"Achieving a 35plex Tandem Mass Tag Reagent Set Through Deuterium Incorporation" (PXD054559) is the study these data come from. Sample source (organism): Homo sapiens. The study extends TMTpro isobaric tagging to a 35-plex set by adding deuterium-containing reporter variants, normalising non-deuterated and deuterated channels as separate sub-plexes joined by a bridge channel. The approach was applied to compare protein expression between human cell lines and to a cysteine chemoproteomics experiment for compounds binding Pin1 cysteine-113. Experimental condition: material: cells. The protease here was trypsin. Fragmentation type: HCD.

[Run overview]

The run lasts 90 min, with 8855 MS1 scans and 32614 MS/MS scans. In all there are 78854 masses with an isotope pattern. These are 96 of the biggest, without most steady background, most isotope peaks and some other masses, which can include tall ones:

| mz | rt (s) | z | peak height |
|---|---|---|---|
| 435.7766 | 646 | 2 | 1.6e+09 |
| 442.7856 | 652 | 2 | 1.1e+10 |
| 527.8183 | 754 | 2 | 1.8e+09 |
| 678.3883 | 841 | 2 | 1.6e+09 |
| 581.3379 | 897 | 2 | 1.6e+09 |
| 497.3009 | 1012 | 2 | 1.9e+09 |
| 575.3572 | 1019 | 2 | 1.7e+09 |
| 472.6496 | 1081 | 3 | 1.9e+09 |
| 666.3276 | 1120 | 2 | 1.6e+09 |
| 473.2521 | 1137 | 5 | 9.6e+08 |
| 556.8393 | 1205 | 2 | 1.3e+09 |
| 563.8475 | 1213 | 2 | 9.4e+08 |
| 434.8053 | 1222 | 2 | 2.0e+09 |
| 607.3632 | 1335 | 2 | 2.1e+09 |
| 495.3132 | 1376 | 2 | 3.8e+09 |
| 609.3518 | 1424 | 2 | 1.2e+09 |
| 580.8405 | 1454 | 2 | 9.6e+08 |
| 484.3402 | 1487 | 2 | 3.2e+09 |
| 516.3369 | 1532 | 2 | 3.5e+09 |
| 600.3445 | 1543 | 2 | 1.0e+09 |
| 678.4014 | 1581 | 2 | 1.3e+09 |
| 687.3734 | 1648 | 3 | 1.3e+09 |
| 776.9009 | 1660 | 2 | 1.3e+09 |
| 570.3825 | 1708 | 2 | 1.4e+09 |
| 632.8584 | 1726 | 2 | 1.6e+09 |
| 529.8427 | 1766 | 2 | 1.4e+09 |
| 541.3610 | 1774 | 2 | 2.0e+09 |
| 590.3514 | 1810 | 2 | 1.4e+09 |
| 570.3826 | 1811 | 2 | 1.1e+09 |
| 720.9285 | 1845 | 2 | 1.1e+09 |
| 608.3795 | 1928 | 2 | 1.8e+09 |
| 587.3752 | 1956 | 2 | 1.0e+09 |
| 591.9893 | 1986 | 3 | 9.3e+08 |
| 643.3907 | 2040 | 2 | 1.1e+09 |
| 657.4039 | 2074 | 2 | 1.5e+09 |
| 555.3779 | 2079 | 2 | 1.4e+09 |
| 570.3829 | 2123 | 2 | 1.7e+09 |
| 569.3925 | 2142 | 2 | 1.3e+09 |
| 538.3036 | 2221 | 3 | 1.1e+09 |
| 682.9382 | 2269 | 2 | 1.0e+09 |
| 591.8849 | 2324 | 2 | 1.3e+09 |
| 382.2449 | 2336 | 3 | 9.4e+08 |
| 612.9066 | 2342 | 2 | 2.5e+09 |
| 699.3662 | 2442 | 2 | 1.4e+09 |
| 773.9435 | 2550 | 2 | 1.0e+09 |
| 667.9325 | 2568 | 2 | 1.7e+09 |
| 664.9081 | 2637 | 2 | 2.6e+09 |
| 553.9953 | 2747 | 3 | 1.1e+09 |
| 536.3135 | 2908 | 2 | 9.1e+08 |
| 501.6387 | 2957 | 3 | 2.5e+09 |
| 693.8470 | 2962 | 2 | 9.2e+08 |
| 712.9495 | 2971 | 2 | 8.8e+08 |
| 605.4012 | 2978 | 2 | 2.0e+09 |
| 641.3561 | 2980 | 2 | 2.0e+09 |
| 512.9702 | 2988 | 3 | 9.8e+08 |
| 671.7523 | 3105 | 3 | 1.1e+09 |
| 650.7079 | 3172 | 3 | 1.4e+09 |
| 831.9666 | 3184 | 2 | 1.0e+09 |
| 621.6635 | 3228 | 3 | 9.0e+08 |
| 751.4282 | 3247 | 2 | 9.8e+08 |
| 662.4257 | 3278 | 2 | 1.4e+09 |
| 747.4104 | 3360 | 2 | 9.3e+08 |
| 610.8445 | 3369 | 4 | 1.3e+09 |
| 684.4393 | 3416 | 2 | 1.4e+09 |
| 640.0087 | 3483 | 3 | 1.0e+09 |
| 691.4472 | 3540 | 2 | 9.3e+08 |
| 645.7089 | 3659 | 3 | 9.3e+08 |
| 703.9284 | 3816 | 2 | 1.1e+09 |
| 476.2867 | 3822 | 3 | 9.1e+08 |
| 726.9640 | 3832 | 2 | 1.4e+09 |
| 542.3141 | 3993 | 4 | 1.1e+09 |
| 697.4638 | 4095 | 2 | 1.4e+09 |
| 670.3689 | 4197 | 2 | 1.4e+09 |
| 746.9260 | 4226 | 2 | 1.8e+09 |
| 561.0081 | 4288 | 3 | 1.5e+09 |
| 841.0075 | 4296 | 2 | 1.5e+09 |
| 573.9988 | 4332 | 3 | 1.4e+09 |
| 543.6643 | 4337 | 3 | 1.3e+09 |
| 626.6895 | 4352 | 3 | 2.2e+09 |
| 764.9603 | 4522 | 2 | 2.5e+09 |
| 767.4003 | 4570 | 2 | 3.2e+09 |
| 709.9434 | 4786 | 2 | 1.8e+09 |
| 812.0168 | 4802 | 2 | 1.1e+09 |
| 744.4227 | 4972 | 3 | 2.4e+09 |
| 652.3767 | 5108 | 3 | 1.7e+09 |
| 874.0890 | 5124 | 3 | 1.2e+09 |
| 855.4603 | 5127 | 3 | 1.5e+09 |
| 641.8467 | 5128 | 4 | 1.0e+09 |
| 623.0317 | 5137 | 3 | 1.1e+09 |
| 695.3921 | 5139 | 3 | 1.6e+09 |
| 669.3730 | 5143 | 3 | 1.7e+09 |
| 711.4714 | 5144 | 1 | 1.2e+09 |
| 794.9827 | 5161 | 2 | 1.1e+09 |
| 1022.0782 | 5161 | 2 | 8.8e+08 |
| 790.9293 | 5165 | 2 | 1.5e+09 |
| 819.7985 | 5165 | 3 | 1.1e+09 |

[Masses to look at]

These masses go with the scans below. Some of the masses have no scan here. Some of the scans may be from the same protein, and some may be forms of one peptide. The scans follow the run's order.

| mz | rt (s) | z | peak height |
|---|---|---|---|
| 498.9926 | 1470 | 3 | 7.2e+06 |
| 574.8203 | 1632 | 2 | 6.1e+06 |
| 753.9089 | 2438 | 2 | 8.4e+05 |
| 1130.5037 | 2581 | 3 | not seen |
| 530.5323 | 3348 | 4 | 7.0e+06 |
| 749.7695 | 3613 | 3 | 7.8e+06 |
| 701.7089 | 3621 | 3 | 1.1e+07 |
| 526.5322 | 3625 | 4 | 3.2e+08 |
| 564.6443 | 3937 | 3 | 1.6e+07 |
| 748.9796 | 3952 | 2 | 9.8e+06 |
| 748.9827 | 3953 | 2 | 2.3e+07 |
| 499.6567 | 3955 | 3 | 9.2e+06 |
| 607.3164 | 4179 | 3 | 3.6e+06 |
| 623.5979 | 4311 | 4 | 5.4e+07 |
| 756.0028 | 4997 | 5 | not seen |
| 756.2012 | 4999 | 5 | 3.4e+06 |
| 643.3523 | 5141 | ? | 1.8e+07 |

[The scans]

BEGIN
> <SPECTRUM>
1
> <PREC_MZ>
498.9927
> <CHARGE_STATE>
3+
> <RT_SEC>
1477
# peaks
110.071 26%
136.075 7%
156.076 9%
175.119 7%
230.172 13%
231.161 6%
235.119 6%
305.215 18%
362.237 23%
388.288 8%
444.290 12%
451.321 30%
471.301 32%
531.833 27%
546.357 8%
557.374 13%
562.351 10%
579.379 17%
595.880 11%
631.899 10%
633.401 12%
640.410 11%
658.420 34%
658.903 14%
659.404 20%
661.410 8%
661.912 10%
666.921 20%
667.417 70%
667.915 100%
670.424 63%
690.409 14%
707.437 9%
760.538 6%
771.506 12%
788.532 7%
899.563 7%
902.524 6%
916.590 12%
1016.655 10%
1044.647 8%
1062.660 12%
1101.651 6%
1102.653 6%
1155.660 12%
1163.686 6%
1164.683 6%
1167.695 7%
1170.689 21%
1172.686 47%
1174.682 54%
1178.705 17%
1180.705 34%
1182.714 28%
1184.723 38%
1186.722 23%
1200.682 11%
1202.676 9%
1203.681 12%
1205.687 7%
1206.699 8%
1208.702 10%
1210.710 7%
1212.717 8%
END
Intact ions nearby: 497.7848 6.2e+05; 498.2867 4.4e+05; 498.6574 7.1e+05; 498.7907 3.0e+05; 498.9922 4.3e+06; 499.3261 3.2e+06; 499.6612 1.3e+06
Assignment: [TMTpro]-RLTLQQK[TMTpro] - confident, 99%
Protein: U5 small nuclear ribonucleoprotein 200 kDa helicase (SNRNP200, O75643) (or a close relative)
Peak annotations:
* 231.161 = b1++
* 305.215 = intact tag
* 451.321 = y1
* 557.374 = b2-NH3
* 562.351 = y2-NH3
* 579.379 = y2
* 658.420 = b3-NH3
* 690.409 = y3-NH3
* 707.437 = y3
* 760.538 = a4
* 771.506 = b4-NH3
* 788.532 = b4
* 899.563 = b5-NH3
* 916.590 = b5
* 1016.655 = a6
* 1044.647 = b6

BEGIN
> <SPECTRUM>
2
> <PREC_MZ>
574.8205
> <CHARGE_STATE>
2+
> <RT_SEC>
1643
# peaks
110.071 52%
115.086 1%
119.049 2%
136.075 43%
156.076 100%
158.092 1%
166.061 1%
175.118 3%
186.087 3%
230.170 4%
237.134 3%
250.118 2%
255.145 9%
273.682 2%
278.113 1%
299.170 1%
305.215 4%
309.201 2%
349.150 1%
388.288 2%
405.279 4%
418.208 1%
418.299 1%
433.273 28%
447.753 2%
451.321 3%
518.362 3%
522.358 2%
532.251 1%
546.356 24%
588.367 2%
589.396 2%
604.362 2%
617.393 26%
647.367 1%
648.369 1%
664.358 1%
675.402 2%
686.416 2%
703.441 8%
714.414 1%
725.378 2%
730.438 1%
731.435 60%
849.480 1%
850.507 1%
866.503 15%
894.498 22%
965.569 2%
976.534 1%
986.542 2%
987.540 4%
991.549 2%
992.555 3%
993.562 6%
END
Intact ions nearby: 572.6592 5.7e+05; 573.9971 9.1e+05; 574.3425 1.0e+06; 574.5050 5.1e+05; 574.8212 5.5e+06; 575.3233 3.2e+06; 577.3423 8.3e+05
Assignment: [TMTpro]-QLANYVH - confident, 99%
Protein: Alpha-galactosidase A (GLA, P06280)
Peak annotations:
* 110.071 = immonium H
* 136.075 = immonium Y
* 156.076 = y1
* 158.092 = internal AN-CO
* 186.087 = internal AN
* 237.134 = y2-H2O
* 250.118 = internal NY-CO
* 255.145 = y2
* 278.113 = internal NY
* 299.170 = internal LAN
* 305.215 = intact tag
* 349.150 = internal ANY
* 405.279 = a1
* 418.208 = y3
* 433.273 = b1
* 518.362 = a2
* 532.251 = y4
* 546.356 = b2
* 589.396 = a3
* 617.393 = b3
* 703.441 = a4
* 714.414 = b4-NH3
* 731.435 = b4
* 866.503 = a5
* 894.498 = b5
* 965.569 = a6
* 976.534 = b6-NH3
* 993.562 = b6

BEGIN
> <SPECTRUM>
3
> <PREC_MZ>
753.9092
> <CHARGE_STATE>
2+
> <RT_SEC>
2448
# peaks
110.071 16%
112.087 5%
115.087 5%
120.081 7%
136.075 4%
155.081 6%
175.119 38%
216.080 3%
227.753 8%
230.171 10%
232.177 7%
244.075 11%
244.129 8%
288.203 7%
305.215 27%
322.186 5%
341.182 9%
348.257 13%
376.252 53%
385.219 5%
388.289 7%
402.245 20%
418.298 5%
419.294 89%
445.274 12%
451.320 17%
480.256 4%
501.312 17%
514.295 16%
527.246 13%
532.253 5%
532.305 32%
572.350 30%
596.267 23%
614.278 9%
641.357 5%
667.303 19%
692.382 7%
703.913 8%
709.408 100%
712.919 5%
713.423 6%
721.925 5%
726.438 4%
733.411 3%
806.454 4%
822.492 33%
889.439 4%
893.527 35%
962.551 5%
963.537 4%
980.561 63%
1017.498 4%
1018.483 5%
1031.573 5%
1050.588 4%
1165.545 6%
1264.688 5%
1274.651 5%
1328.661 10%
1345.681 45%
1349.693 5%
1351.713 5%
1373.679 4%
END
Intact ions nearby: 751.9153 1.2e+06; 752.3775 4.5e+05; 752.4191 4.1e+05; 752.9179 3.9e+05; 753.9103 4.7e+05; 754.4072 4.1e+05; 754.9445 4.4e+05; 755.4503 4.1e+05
Assignment: [TMTpro]-AC[Trioxidation]SAIHAVNLR - fairly confident, 90%
Protein: Protein flightless-1 homolog (FLII, Q13045)
Peak annotations:
* 110.071 = immonium H
* 112.087 = immonium R-NH3
* 175.119 = y1
* 288.203 = y2
* 305.215 = intact tag
* 322.186 = internal AIH
* 348.257 = a1
* 376.252 = b1
* 385.219 = y3-NH3
* 402.245 = y3
* 501.312 = y4
* 527.246 = b2
* 572.350 = y5
* 596.267 = b3-H2O
* 614.278 = b3
* 667.303 = b4-H2O
* 692.382 = y6-NH3
* 709.408 = y6
* 822.492 = y7
* 893.527 = y8
* 962.551 = y9-H2O
* 963.537 = y9-NH3
* 980.561 = y9

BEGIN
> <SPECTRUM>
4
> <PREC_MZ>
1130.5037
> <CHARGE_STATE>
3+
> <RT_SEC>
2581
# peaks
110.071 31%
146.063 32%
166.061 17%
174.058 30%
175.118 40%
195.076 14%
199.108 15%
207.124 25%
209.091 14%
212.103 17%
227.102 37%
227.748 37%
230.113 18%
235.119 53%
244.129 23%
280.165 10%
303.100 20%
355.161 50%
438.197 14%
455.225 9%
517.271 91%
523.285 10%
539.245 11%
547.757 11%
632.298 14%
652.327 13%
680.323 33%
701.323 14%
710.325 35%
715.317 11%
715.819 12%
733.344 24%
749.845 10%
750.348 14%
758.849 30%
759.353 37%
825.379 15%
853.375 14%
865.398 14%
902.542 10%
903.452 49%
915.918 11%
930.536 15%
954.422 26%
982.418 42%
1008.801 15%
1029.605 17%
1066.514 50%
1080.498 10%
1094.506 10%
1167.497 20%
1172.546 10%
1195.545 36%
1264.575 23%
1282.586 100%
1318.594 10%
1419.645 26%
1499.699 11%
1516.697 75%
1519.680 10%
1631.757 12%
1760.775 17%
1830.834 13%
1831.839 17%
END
Assignment: [Acetyl]-MEPEQM[Oxidation]LEGQTQVAENPHSEYGLTDNVER - confident, 99%
Protein: Protein dpy-30 homolog (DPY30, Q9C005)
Peak annotations:
* 110.071 = immonium H
* 146.063 = a1
* 174.058 = b1
* 175.118 = y1
* 199.108 = internal EP-CO
* 207.124 = internal PH-CO
* 209.091 = internal EP-H2O
* 212.103 = internal NP
* 227.102 = internal EP
* 230.113 = internal QT
* 235.119 = internal PH
* 303.100 = b2
* 355.161 = internal PEQ
* 517.271 = y4
* 632.298 = y5
* 701.323 = y12-H2O++
* 710.325 = y12++
* 733.344 = y6
* 749.845 = y13-H2O++
* 750.348 = y13-H2O++ iso1
* 758.849 = y13++
* 759.353 = y13++ iso1
* 853.375 = b7-CH4SO
* 903.452 = y8
* 915.918 = y16++
* 982.418 = b8-CH4SO
* 1066.514 = y9
* 1167.497 = b10-CH4SO
* 1172.546 = y21++
* 1195.545 = y10
* 1264.575 = y11-H2O
* 1282.586 = y11
* 1419.645 = y12
* 1516.697 = y13
* 1830.834 = y16
* 1831.839 = y16 iso1

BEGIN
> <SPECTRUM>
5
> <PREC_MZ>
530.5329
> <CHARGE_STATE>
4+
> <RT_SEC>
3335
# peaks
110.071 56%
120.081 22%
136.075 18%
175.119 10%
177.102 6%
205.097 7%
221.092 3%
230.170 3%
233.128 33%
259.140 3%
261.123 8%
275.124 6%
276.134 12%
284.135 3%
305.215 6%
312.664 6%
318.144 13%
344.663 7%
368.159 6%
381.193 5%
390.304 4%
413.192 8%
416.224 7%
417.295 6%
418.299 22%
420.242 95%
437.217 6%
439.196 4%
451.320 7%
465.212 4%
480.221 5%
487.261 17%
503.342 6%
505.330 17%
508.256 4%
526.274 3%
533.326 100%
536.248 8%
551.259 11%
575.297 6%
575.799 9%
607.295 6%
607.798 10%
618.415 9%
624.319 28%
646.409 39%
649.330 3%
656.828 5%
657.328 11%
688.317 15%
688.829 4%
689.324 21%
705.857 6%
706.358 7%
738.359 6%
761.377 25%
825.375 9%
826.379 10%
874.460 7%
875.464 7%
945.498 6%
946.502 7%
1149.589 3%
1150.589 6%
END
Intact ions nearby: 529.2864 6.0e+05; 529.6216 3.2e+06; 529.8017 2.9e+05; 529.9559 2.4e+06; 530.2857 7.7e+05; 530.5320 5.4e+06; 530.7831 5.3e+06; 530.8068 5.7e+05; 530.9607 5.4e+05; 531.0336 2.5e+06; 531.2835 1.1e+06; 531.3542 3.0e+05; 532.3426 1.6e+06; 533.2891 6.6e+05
Assignment: [TMTpro]-DLLPYGFAIHHAGM[Oxidation]TR - confident, 99%
Protein: U5 small nuclear ribonucleoprotein 200 kDa helicase (SNRNP200, O75643)
Peak annotations:
* 110.071 = immonium H
* 120.081 = immonium F
* 136.075 = immonium Y
* 175.119 = y1
* 177.102 = internal GF-CO
* 205.097 = internal GF
* 221.092 = internal YG
* 233.128 = internal PY-CO
* 259.140 = y2-NH3
* 261.123 = internal PY
* 275.124 = internal HH
* 276.134 = y5++
* 305.215 = intact tag
* 312.664 = y6-CH4SO++
* 318.144 = internal PYG
* 344.663 = y6++
* 368.159 = internal YGF
* 381.193 = y7-CH4SO++
* 413.192 = y7++
* 416.224 = y4-CH4SO
* 420.242 = b1
* 439.196 = internal YGFA
* 465.212 = internal PYGF
* 480.221 = y4
* 487.261 = y5-CH4SO
* 505.330 = a2
* 526.274 = precursor-NH3++++
* 533.326 = b2
* 536.248 = internal PYGFA
* 551.259 = y5
* 575.297 = y11-CH4SO++
* 607.295 = y11++
* 618.415 = a3
* 624.319 = y6-CH4SO
* 646.409 = b3
* 649.330 = internal PYGFAI
* 656.828 = y12-CH4SO++
* 688.317 = y6
* 688.829 = y12++
* 761.377 = y7-CH4SO
* 825.375 = y7
* 874.460 = y8-CH4SO
* 875.464 = y8-CH4SO iso1
* 945.498 = y9-CH4SO
* 1149.589 = y11-CH4SO

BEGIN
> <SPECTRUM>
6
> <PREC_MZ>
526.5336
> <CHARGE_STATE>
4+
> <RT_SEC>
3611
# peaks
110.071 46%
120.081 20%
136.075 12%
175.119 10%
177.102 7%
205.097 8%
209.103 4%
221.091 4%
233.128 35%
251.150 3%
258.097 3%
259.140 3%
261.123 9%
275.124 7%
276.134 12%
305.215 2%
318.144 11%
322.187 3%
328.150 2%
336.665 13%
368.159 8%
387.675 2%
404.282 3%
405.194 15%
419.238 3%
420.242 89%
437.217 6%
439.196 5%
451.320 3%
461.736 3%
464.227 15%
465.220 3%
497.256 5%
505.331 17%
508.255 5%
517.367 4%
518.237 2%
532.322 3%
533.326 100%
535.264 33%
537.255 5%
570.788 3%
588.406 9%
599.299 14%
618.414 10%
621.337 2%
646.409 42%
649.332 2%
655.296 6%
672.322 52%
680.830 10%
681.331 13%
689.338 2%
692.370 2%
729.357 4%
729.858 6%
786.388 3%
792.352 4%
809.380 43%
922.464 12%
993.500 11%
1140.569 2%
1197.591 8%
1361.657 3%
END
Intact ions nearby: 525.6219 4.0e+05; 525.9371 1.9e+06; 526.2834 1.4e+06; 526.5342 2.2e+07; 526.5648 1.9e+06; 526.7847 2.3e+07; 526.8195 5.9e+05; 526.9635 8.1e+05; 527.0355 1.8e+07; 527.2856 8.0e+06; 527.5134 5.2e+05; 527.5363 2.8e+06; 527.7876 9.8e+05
Relative to scan 5, the neutral mass is about 16.00 Da lighter. Recurring here: scan 5's b1, b2, b3 and y1. Shifted by that mass, divided by the ion's charge: that scan's y4 to 464.227, y5 to 535.264, y6 to 672.322, y6++ to 336.665, y7 to 809.380.
Assignment: [TMTpro]-DLLPYGFAIHHAGMTR - confident, 99%
Protein: U5 small nuclear ribonucleoprotein 200 kDa helicase (SNRNP200, O75643)
Peak annotations:
* 110.071 = immonium H
* 120.081 = immonium F
* 136.075 = immonium Y
* 175.119 = y1
* 177.102 = internal GF-CO
* 205.097 = internal GF
* 209.103 = internal HA
* 221.091 = internal YG
* 233.128 = internal PY-CO
* 251.150 = internal IH
* 259.140 = y2-NH3
* 261.123 = internal PY
* 275.124 = internal HH
* 276.134 = internal GFA
* 305.215 = intact tag
* 318.144 = internal PYG
* 322.187 = internal AIH
* 328.150 = y6-NH3++
* 336.665 = y6++
* 368.159 = internal YGF
* 405.194 = y7++
* 420.242 = b1
* 439.196 = internal YGFA
* 461.736 = y8++
* 464.227 = y4
* 497.256 = y9++
* 505.331 = a2
* 518.237 = y5-NH3
* 533.326 = b2
* 535.264 = y5
* 570.788 = y10++
* 599.299 = y11++
* 618.414 = a3
* 646.409 = b3
* 649.332 = internal PYGFAI
* 655.296 = y6-NH3
* 672.322 = y6
* 680.830 = y12++
* 681.331 = y12++ iso1
* 729.357 = y13++
* 729.858 = y13++ iso1
* 792.352 = y7-NH3
* 809.380 = y7
* 922.464 = y8
* 993.500 = y9
* 1140.569 = y10
* 1197.591 = y11

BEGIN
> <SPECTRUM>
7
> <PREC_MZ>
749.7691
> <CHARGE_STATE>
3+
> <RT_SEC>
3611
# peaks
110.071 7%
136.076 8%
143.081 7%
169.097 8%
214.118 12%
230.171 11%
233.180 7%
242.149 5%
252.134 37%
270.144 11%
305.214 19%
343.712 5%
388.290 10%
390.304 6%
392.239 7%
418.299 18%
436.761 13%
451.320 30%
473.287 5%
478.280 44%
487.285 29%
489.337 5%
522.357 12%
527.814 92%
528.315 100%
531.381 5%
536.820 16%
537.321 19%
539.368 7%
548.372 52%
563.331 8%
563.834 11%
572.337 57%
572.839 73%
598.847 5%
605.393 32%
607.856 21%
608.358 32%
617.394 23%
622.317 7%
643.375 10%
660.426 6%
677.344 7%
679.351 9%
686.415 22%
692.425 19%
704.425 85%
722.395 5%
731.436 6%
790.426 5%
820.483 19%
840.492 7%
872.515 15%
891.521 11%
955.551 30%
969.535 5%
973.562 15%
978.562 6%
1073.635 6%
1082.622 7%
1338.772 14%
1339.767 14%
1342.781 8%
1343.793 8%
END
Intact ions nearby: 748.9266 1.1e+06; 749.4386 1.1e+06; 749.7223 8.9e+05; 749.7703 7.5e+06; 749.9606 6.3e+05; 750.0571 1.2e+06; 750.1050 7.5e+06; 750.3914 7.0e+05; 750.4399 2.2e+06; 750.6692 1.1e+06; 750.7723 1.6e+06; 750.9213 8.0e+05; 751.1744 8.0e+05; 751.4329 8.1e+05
Assignment: [TMTpro]-LAGASPATVAAAAAAGSGPK[TMTpro] - confident, 99%
Protein: Protein flightless-1 homolog (FLII, Q13045)
Peak annotations:
* 214.118 = internal AAA
* 242.149 = internal VAA
* 252.134 = internal PAT-H2O
* 270.144 = internal PAT
* 305.214 = intact tag
* 390.304 = a1
* 418.299 = b1
* 451.320 = y1
* 489.337 = b2
* 548.372 = y2
* 605.393 = y3
* 617.394 = b4
* 686.415 = b5-H2O
* 692.425 = y4
* 704.425 = b5
* 731.436 = y5-H2O
* 820.483 = y6
* 872.515 = b7
* 891.521 = y7
* 955.551 = b8-H2O
* 973.562 = b8
* 1338.772 = b13-H2O
* 1339.767 = b13-H2O iso1

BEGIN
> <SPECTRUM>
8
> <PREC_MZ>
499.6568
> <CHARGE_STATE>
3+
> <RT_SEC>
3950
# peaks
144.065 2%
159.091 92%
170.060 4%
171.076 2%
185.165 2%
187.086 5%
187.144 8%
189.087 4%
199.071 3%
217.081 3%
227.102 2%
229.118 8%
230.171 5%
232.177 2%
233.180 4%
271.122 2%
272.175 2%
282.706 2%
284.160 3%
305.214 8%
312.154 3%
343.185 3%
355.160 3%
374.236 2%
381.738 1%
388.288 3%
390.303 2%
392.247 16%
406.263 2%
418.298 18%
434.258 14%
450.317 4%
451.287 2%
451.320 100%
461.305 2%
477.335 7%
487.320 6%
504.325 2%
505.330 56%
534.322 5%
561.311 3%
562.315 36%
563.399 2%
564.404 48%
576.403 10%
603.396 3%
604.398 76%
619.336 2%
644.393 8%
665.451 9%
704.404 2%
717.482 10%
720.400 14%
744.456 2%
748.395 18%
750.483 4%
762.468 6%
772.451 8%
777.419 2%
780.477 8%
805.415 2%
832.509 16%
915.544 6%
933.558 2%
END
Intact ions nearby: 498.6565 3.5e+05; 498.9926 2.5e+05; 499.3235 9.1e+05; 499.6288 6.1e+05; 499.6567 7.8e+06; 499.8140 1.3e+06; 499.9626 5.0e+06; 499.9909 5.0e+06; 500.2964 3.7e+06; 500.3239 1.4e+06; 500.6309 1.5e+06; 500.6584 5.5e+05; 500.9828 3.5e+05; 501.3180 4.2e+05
Assignment: [TMTpro]-SLVIDTLK[TMTpro] - confident, 99%
Protein: Prefoldin subunit 2 (PFDN2, Q9UHV9)
Peak annotations:
* 189.087 = internal DT-CO
* 199.071 = internal DT-H2O
* 217.081 = internal DT
* 229.118 = internal ID
* 282.706 = y2++
* 305.214 = intact tag
* 381.738 = y4-H2O++
* 392.247 = b1
* 451.320 = y1
* 477.335 = a2
* 487.320 = b2-H2O
* 505.330 = b2
* 564.404 = y2
* 576.403 = a3
* 604.398 = b3
* 665.451 = y3
* 717.482 = b4
* 762.468 = y4-H2O
* 780.477 = y4
* 832.509 = b5
* 915.544 = b6-H2O
* 933.558 = b6

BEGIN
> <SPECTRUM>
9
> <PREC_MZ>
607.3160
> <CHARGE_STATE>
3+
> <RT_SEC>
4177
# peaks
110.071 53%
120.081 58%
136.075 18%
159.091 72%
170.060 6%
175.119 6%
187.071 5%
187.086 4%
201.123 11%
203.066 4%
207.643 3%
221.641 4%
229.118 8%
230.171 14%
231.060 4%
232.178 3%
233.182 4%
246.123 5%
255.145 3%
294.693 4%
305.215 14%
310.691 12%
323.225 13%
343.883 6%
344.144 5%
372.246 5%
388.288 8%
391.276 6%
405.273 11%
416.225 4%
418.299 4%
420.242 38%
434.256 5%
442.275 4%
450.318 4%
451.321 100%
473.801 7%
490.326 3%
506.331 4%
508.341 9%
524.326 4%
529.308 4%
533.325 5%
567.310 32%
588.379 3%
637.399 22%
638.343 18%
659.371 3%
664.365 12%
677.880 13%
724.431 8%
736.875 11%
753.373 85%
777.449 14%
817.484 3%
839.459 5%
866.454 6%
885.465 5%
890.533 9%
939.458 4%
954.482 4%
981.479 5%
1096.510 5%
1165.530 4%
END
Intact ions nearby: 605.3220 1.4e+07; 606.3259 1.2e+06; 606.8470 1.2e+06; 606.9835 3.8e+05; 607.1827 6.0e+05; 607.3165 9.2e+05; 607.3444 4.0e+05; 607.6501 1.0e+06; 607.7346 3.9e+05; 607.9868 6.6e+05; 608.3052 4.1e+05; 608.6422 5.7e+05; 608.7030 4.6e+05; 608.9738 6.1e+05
Assignment: [TMTpro]-N[Deamidated]FADIDDSWK[TMTpro] - confident, 99%
Protein: Alpha-galactosidase A (GLA, P06280)
Peak annotations:
* 120.081 = immonium F
* 159.091 = immonium W
* 187.071 = internal AD
* 201.123 = internal DI-CO
* 203.066 = internal DS
* 229.118 = internal DI
* 231.060 = internal DD
* 305.215 = intact tag
* 310.691 = y2-NH3++
* 344.144 = internal DID
* 420.242 = b1
* 451.321 = y1
* 567.310 = b2
* 637.399 = y2
* 638.343 = b3
* 724.431 = y3
* 753.373 = b4
* 839.459 = y4
* 866.454 = b5
* 954.482 = y5
* 981.479 = b6
* 1096.510 = b7
* 1165.530 = b8-H2O

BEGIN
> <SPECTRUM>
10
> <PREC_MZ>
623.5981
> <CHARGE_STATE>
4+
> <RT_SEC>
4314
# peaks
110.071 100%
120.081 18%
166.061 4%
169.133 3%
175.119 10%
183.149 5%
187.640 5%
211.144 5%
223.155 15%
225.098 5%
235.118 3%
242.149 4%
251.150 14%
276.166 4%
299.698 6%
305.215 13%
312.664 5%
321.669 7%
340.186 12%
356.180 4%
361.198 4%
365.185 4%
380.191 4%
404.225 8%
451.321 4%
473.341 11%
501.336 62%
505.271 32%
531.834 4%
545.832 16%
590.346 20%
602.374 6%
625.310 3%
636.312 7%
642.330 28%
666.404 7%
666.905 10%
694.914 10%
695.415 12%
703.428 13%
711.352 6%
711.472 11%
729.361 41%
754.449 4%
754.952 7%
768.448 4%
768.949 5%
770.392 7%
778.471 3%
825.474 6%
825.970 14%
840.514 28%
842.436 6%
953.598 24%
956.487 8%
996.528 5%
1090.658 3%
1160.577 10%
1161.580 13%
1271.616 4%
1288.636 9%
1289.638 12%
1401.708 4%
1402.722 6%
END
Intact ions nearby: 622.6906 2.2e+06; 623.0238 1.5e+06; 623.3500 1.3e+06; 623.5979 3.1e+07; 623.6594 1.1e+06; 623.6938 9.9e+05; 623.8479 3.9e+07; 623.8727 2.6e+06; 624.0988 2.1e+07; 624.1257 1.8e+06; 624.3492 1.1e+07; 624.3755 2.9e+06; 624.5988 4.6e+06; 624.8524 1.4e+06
Assignment: [TMTpro]-PVPLELHIQGFNISHTQTR - confident, 99%
Protein: U5 small nuclear ribonucleoprotein 200 kDa helicase (SNRNP200, O75643)
Peak annotations:
* 110.071 = immonium H
* 120.081 = immonium F
* 175.119 = y1
* 183.149 = internal PL-CO
* 211.144 = internal PL
* 223.155 = internal LH-CO
* 225.098 = internal SH
* 242.149 = internal IQ
* 251.150 = internal LH
* 276.166 = y2
* 305.215 = intact tag
* 312.664 = y5-H2O++
* 321.669 = y5++
* 340.186 = internal PLE
* 356.180 = y6-H2O++
* 365.185 = y6++
* 380.191 = internal ELH
* 404.225 = y3
* 473.341 = a2
* 501.336 = b2
* 505.271 = y4
* 545.832 = b7++
* 602.374 = b8++
* 625.310 = y5-NH3
* 636.312 = y11-NH3++
* 642.330 = y5
* 666.404 = b9++
* 666.905 = b9++ iso1
* 694.914 = b10++
* 695.415 = b10++ iso1
* 711.352 = y6-H2O
* 711.472 = b4
* 729.361 = y6
* 768.448 = b11++
* 768.949 = b11++ iso1
* 825.474 = b12++
* 840.514 = b5
* 953.598 = b6
* 956.487 = y8
* 1090.658 = b7
* 1160.577 = y10
* 1161.580 = y10 iso1
* 1271.616 = y11-NH3
* 1288.636 = y11
* 1289.638 = y11 iso1
* 1401.708 = y12
* 1402.722 = y12 iso1

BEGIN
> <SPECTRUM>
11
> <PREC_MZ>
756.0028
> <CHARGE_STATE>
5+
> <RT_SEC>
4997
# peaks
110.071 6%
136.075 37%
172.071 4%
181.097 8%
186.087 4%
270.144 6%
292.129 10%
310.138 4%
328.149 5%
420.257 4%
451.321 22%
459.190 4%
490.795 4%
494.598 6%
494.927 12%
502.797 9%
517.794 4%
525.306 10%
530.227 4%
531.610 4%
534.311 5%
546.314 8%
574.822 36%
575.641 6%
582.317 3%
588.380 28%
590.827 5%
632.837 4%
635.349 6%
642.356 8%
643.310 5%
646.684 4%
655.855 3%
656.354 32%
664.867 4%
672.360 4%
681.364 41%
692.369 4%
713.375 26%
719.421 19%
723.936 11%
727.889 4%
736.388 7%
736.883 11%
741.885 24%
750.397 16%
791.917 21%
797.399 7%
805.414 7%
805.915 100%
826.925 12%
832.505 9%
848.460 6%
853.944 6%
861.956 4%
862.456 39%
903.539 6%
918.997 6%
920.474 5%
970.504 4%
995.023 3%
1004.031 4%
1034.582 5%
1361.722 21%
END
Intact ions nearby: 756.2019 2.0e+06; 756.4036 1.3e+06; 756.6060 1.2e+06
Assignment: [TMTpro]-RPVSPYSGYNGQLLTSVYQPTEMALMHK[TMTpro] - confident, 99%
Protein: G-protein coupled receptor family C group 5 member C (GPRC5C, Q9NQ84)
Peak annotations:
* 110.071 = immonium H
* 136.075 = immonium Y
* 172.071 = internal NG
* 186.087 = internal GQ
* 292.129 = internal YQ
* 310.138 = internal PTE-H2O
* 328.149 = internal PTE
* 451.321 = y1
* 459.190 = internal PTEM
* 502.797 = b6++
* 517.794 = y6++
* 530.227 = internal PTEMA
* 546.314 = b7++
* 574.822 = b8++
* 582.317 = y7++
* 588.380 = y2
* 632.837 = y8++
* 643.310 = internal PTEMAL
* 656.354 = b9++
* 672.360 = y9-H2O++
* 681.364 = y9++
* 713.375 = b10++
* 719.421 = y3
* 736.388 = y10-H2O++
* 736.883 = y10-NH3++
* 741.885 = b11++
* 797.399 = b12-NH3++
* 805.915 = b12++
* 826.925 = y11++
* 832.505 = y4
* 853.944 = b13-NH3++
* 862.456 = b13++
* 903.539 = y5
* 918.997 = b14++
* 970.504 = y14++
* 1004.031 = b16-H2O++
* 1034.582 = y6
* 1361.722 = y9

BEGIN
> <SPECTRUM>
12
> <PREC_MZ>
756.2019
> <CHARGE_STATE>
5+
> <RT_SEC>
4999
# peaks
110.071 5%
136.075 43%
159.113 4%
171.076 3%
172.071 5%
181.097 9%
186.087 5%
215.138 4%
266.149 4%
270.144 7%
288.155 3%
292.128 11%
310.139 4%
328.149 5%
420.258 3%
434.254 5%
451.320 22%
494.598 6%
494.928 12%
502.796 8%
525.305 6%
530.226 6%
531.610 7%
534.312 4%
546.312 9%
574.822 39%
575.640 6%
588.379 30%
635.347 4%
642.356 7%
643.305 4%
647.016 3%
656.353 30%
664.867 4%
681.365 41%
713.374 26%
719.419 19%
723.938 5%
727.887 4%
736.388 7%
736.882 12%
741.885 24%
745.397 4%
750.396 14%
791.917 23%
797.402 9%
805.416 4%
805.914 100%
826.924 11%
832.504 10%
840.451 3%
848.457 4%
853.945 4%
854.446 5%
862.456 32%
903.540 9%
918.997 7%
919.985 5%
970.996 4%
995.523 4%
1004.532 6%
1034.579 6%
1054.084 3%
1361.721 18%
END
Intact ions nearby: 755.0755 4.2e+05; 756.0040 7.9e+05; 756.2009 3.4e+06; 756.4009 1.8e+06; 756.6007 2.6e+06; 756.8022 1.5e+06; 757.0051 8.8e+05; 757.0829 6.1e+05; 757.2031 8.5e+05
Assignment: [TMTpro]-RPVSPYSGYNGQLLTSVYQPTEMALMHK[TMTpro] picked at isotope +1 - confident, 99%
Protein: G-protein coupled receptor family C group 5 member C (GPRC5C, Q9NQ84)
Peak annotations:
* 110.071 = immonium H
* 136.075 = immonium Y
* 172.071 = internal NG
* 186.087 = internal GQ
* 215.138 = internal LT
* 270.144 = internal TSV-H2O
* 288.155 = internal TSV
* 292.128 = internal YQ
* 310.139 = internal PTE-H2O
* 328.149 = internal PTE
* 451.320 = y1
* 502.796 = b6++
* 530.226 = internal PTEMA
* 546.312 = b7++
* 574.822 = b8++
* 588.379 = y2
* 656.353 = b9++
* 681.365 = y9++
* 713.374 = b10++
* 719.419 = y3
* 736.388 = y10-H2O++
* 736.882 = y10-NH3++
* 741.885 = b11++
* 745.397 = y10++
* 797.402 = b12-NH3++
* 805.914 = b12++
* 826.924 = y11++
* 832.504 = y4
* 853.945 = b13-NH3++
* 854.446 = b13-NH3++ iso1
* 862.456 = b13++
* 903.540 = y5
* 918.997 = b14++
* 1004.532 = b16-NH3++
* 1034.579 = y6
* 1361.721 = y9

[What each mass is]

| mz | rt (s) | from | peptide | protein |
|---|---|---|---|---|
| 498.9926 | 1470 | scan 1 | [TMTpro]-RLTLQQK[TMTpro] | SNRNP200 (or a close relative) |
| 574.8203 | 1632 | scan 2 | [TMTpro]-QLANYVH | GLA |
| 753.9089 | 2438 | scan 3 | [TMTpro]-AC[Trioxidation]SAIHAVNLR | FLII |
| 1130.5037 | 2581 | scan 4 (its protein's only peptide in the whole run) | [Acetyl]-MEPEQM[Oxidation]LEGQTQVAENPHSEYGLTDNVER | DPY30 (rests on one peptide) |
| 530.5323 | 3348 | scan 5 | [TMTpro]-DLLPYGFAIHHAGM[Oxidation]TR | SNRNP200 |
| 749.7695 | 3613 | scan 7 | [TMTpro]-LAGASPATVAAAAAAGSGPK[TMTpro] | FLII |
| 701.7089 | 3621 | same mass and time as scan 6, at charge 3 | [TMTpro]-DLLPYGFAIHHAGMTR | SNRNP200 |
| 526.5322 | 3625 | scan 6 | [TMTpro]-DLLPYGFAIHHAGMTR | SNRNP200 |
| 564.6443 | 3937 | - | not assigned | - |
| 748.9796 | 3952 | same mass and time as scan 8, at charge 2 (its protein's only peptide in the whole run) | [TMTpro]-SLVIDTLK[TMTpro] | PFDN2 (rests on one peptide) |
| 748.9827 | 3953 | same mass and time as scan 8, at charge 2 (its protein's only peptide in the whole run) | [TMTpro]-SLVIDTLK[TMTpro] | PFDN2 (rests on one peptide) |
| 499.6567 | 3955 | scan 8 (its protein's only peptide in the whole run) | [TMTpro]-SLVIDTLK[TMTpro] | PFDN2 (rests on one peptide) |
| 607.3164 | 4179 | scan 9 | [TMTpro]-N[Deamidated]FADIDDSWK[TMTpro] | GLA |
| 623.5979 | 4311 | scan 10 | [TMTpro]-PVPLELHIQGFNISHTQTR | SNRNP200 |
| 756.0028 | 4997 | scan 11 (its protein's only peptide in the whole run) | [TMTpro]-RPVSPYSGYNGQLLTSVYQPTEMALMHK[TMTpro] | GPRC5C (rests on one peptide) |
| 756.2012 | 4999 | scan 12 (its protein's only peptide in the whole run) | [TMTpro]-RPVSPYSGYNGQLLTSVYQPTEMALMHK[TMTpro] picked at isotope +1 | GPRC5C (rests on one peptide) |
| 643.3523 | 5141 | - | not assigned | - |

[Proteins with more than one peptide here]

- Scans 1, 5, 6 and 10: 3 peptides of U5 small nuclear ribonucleoprotein 200 kDa helicase (SNRNP200, O75643). These scans cover residues 776-791, 1520-1538 and 2081-2087 of its 2136 residues. 1 of the peptides could also come from a close relative.
- Scans 2 and 9: 2 peptides of Alpha-galactosidase A (GLA, P06280). These scans cover residues 119-125 and 228-237 of its 429 residues.
- Scans 3 and 7: 2 peptides of Protein flightless-1 homolog (FLII, Q13045). These scans cover residues 402-421 and 559-569 of its 1269 residues.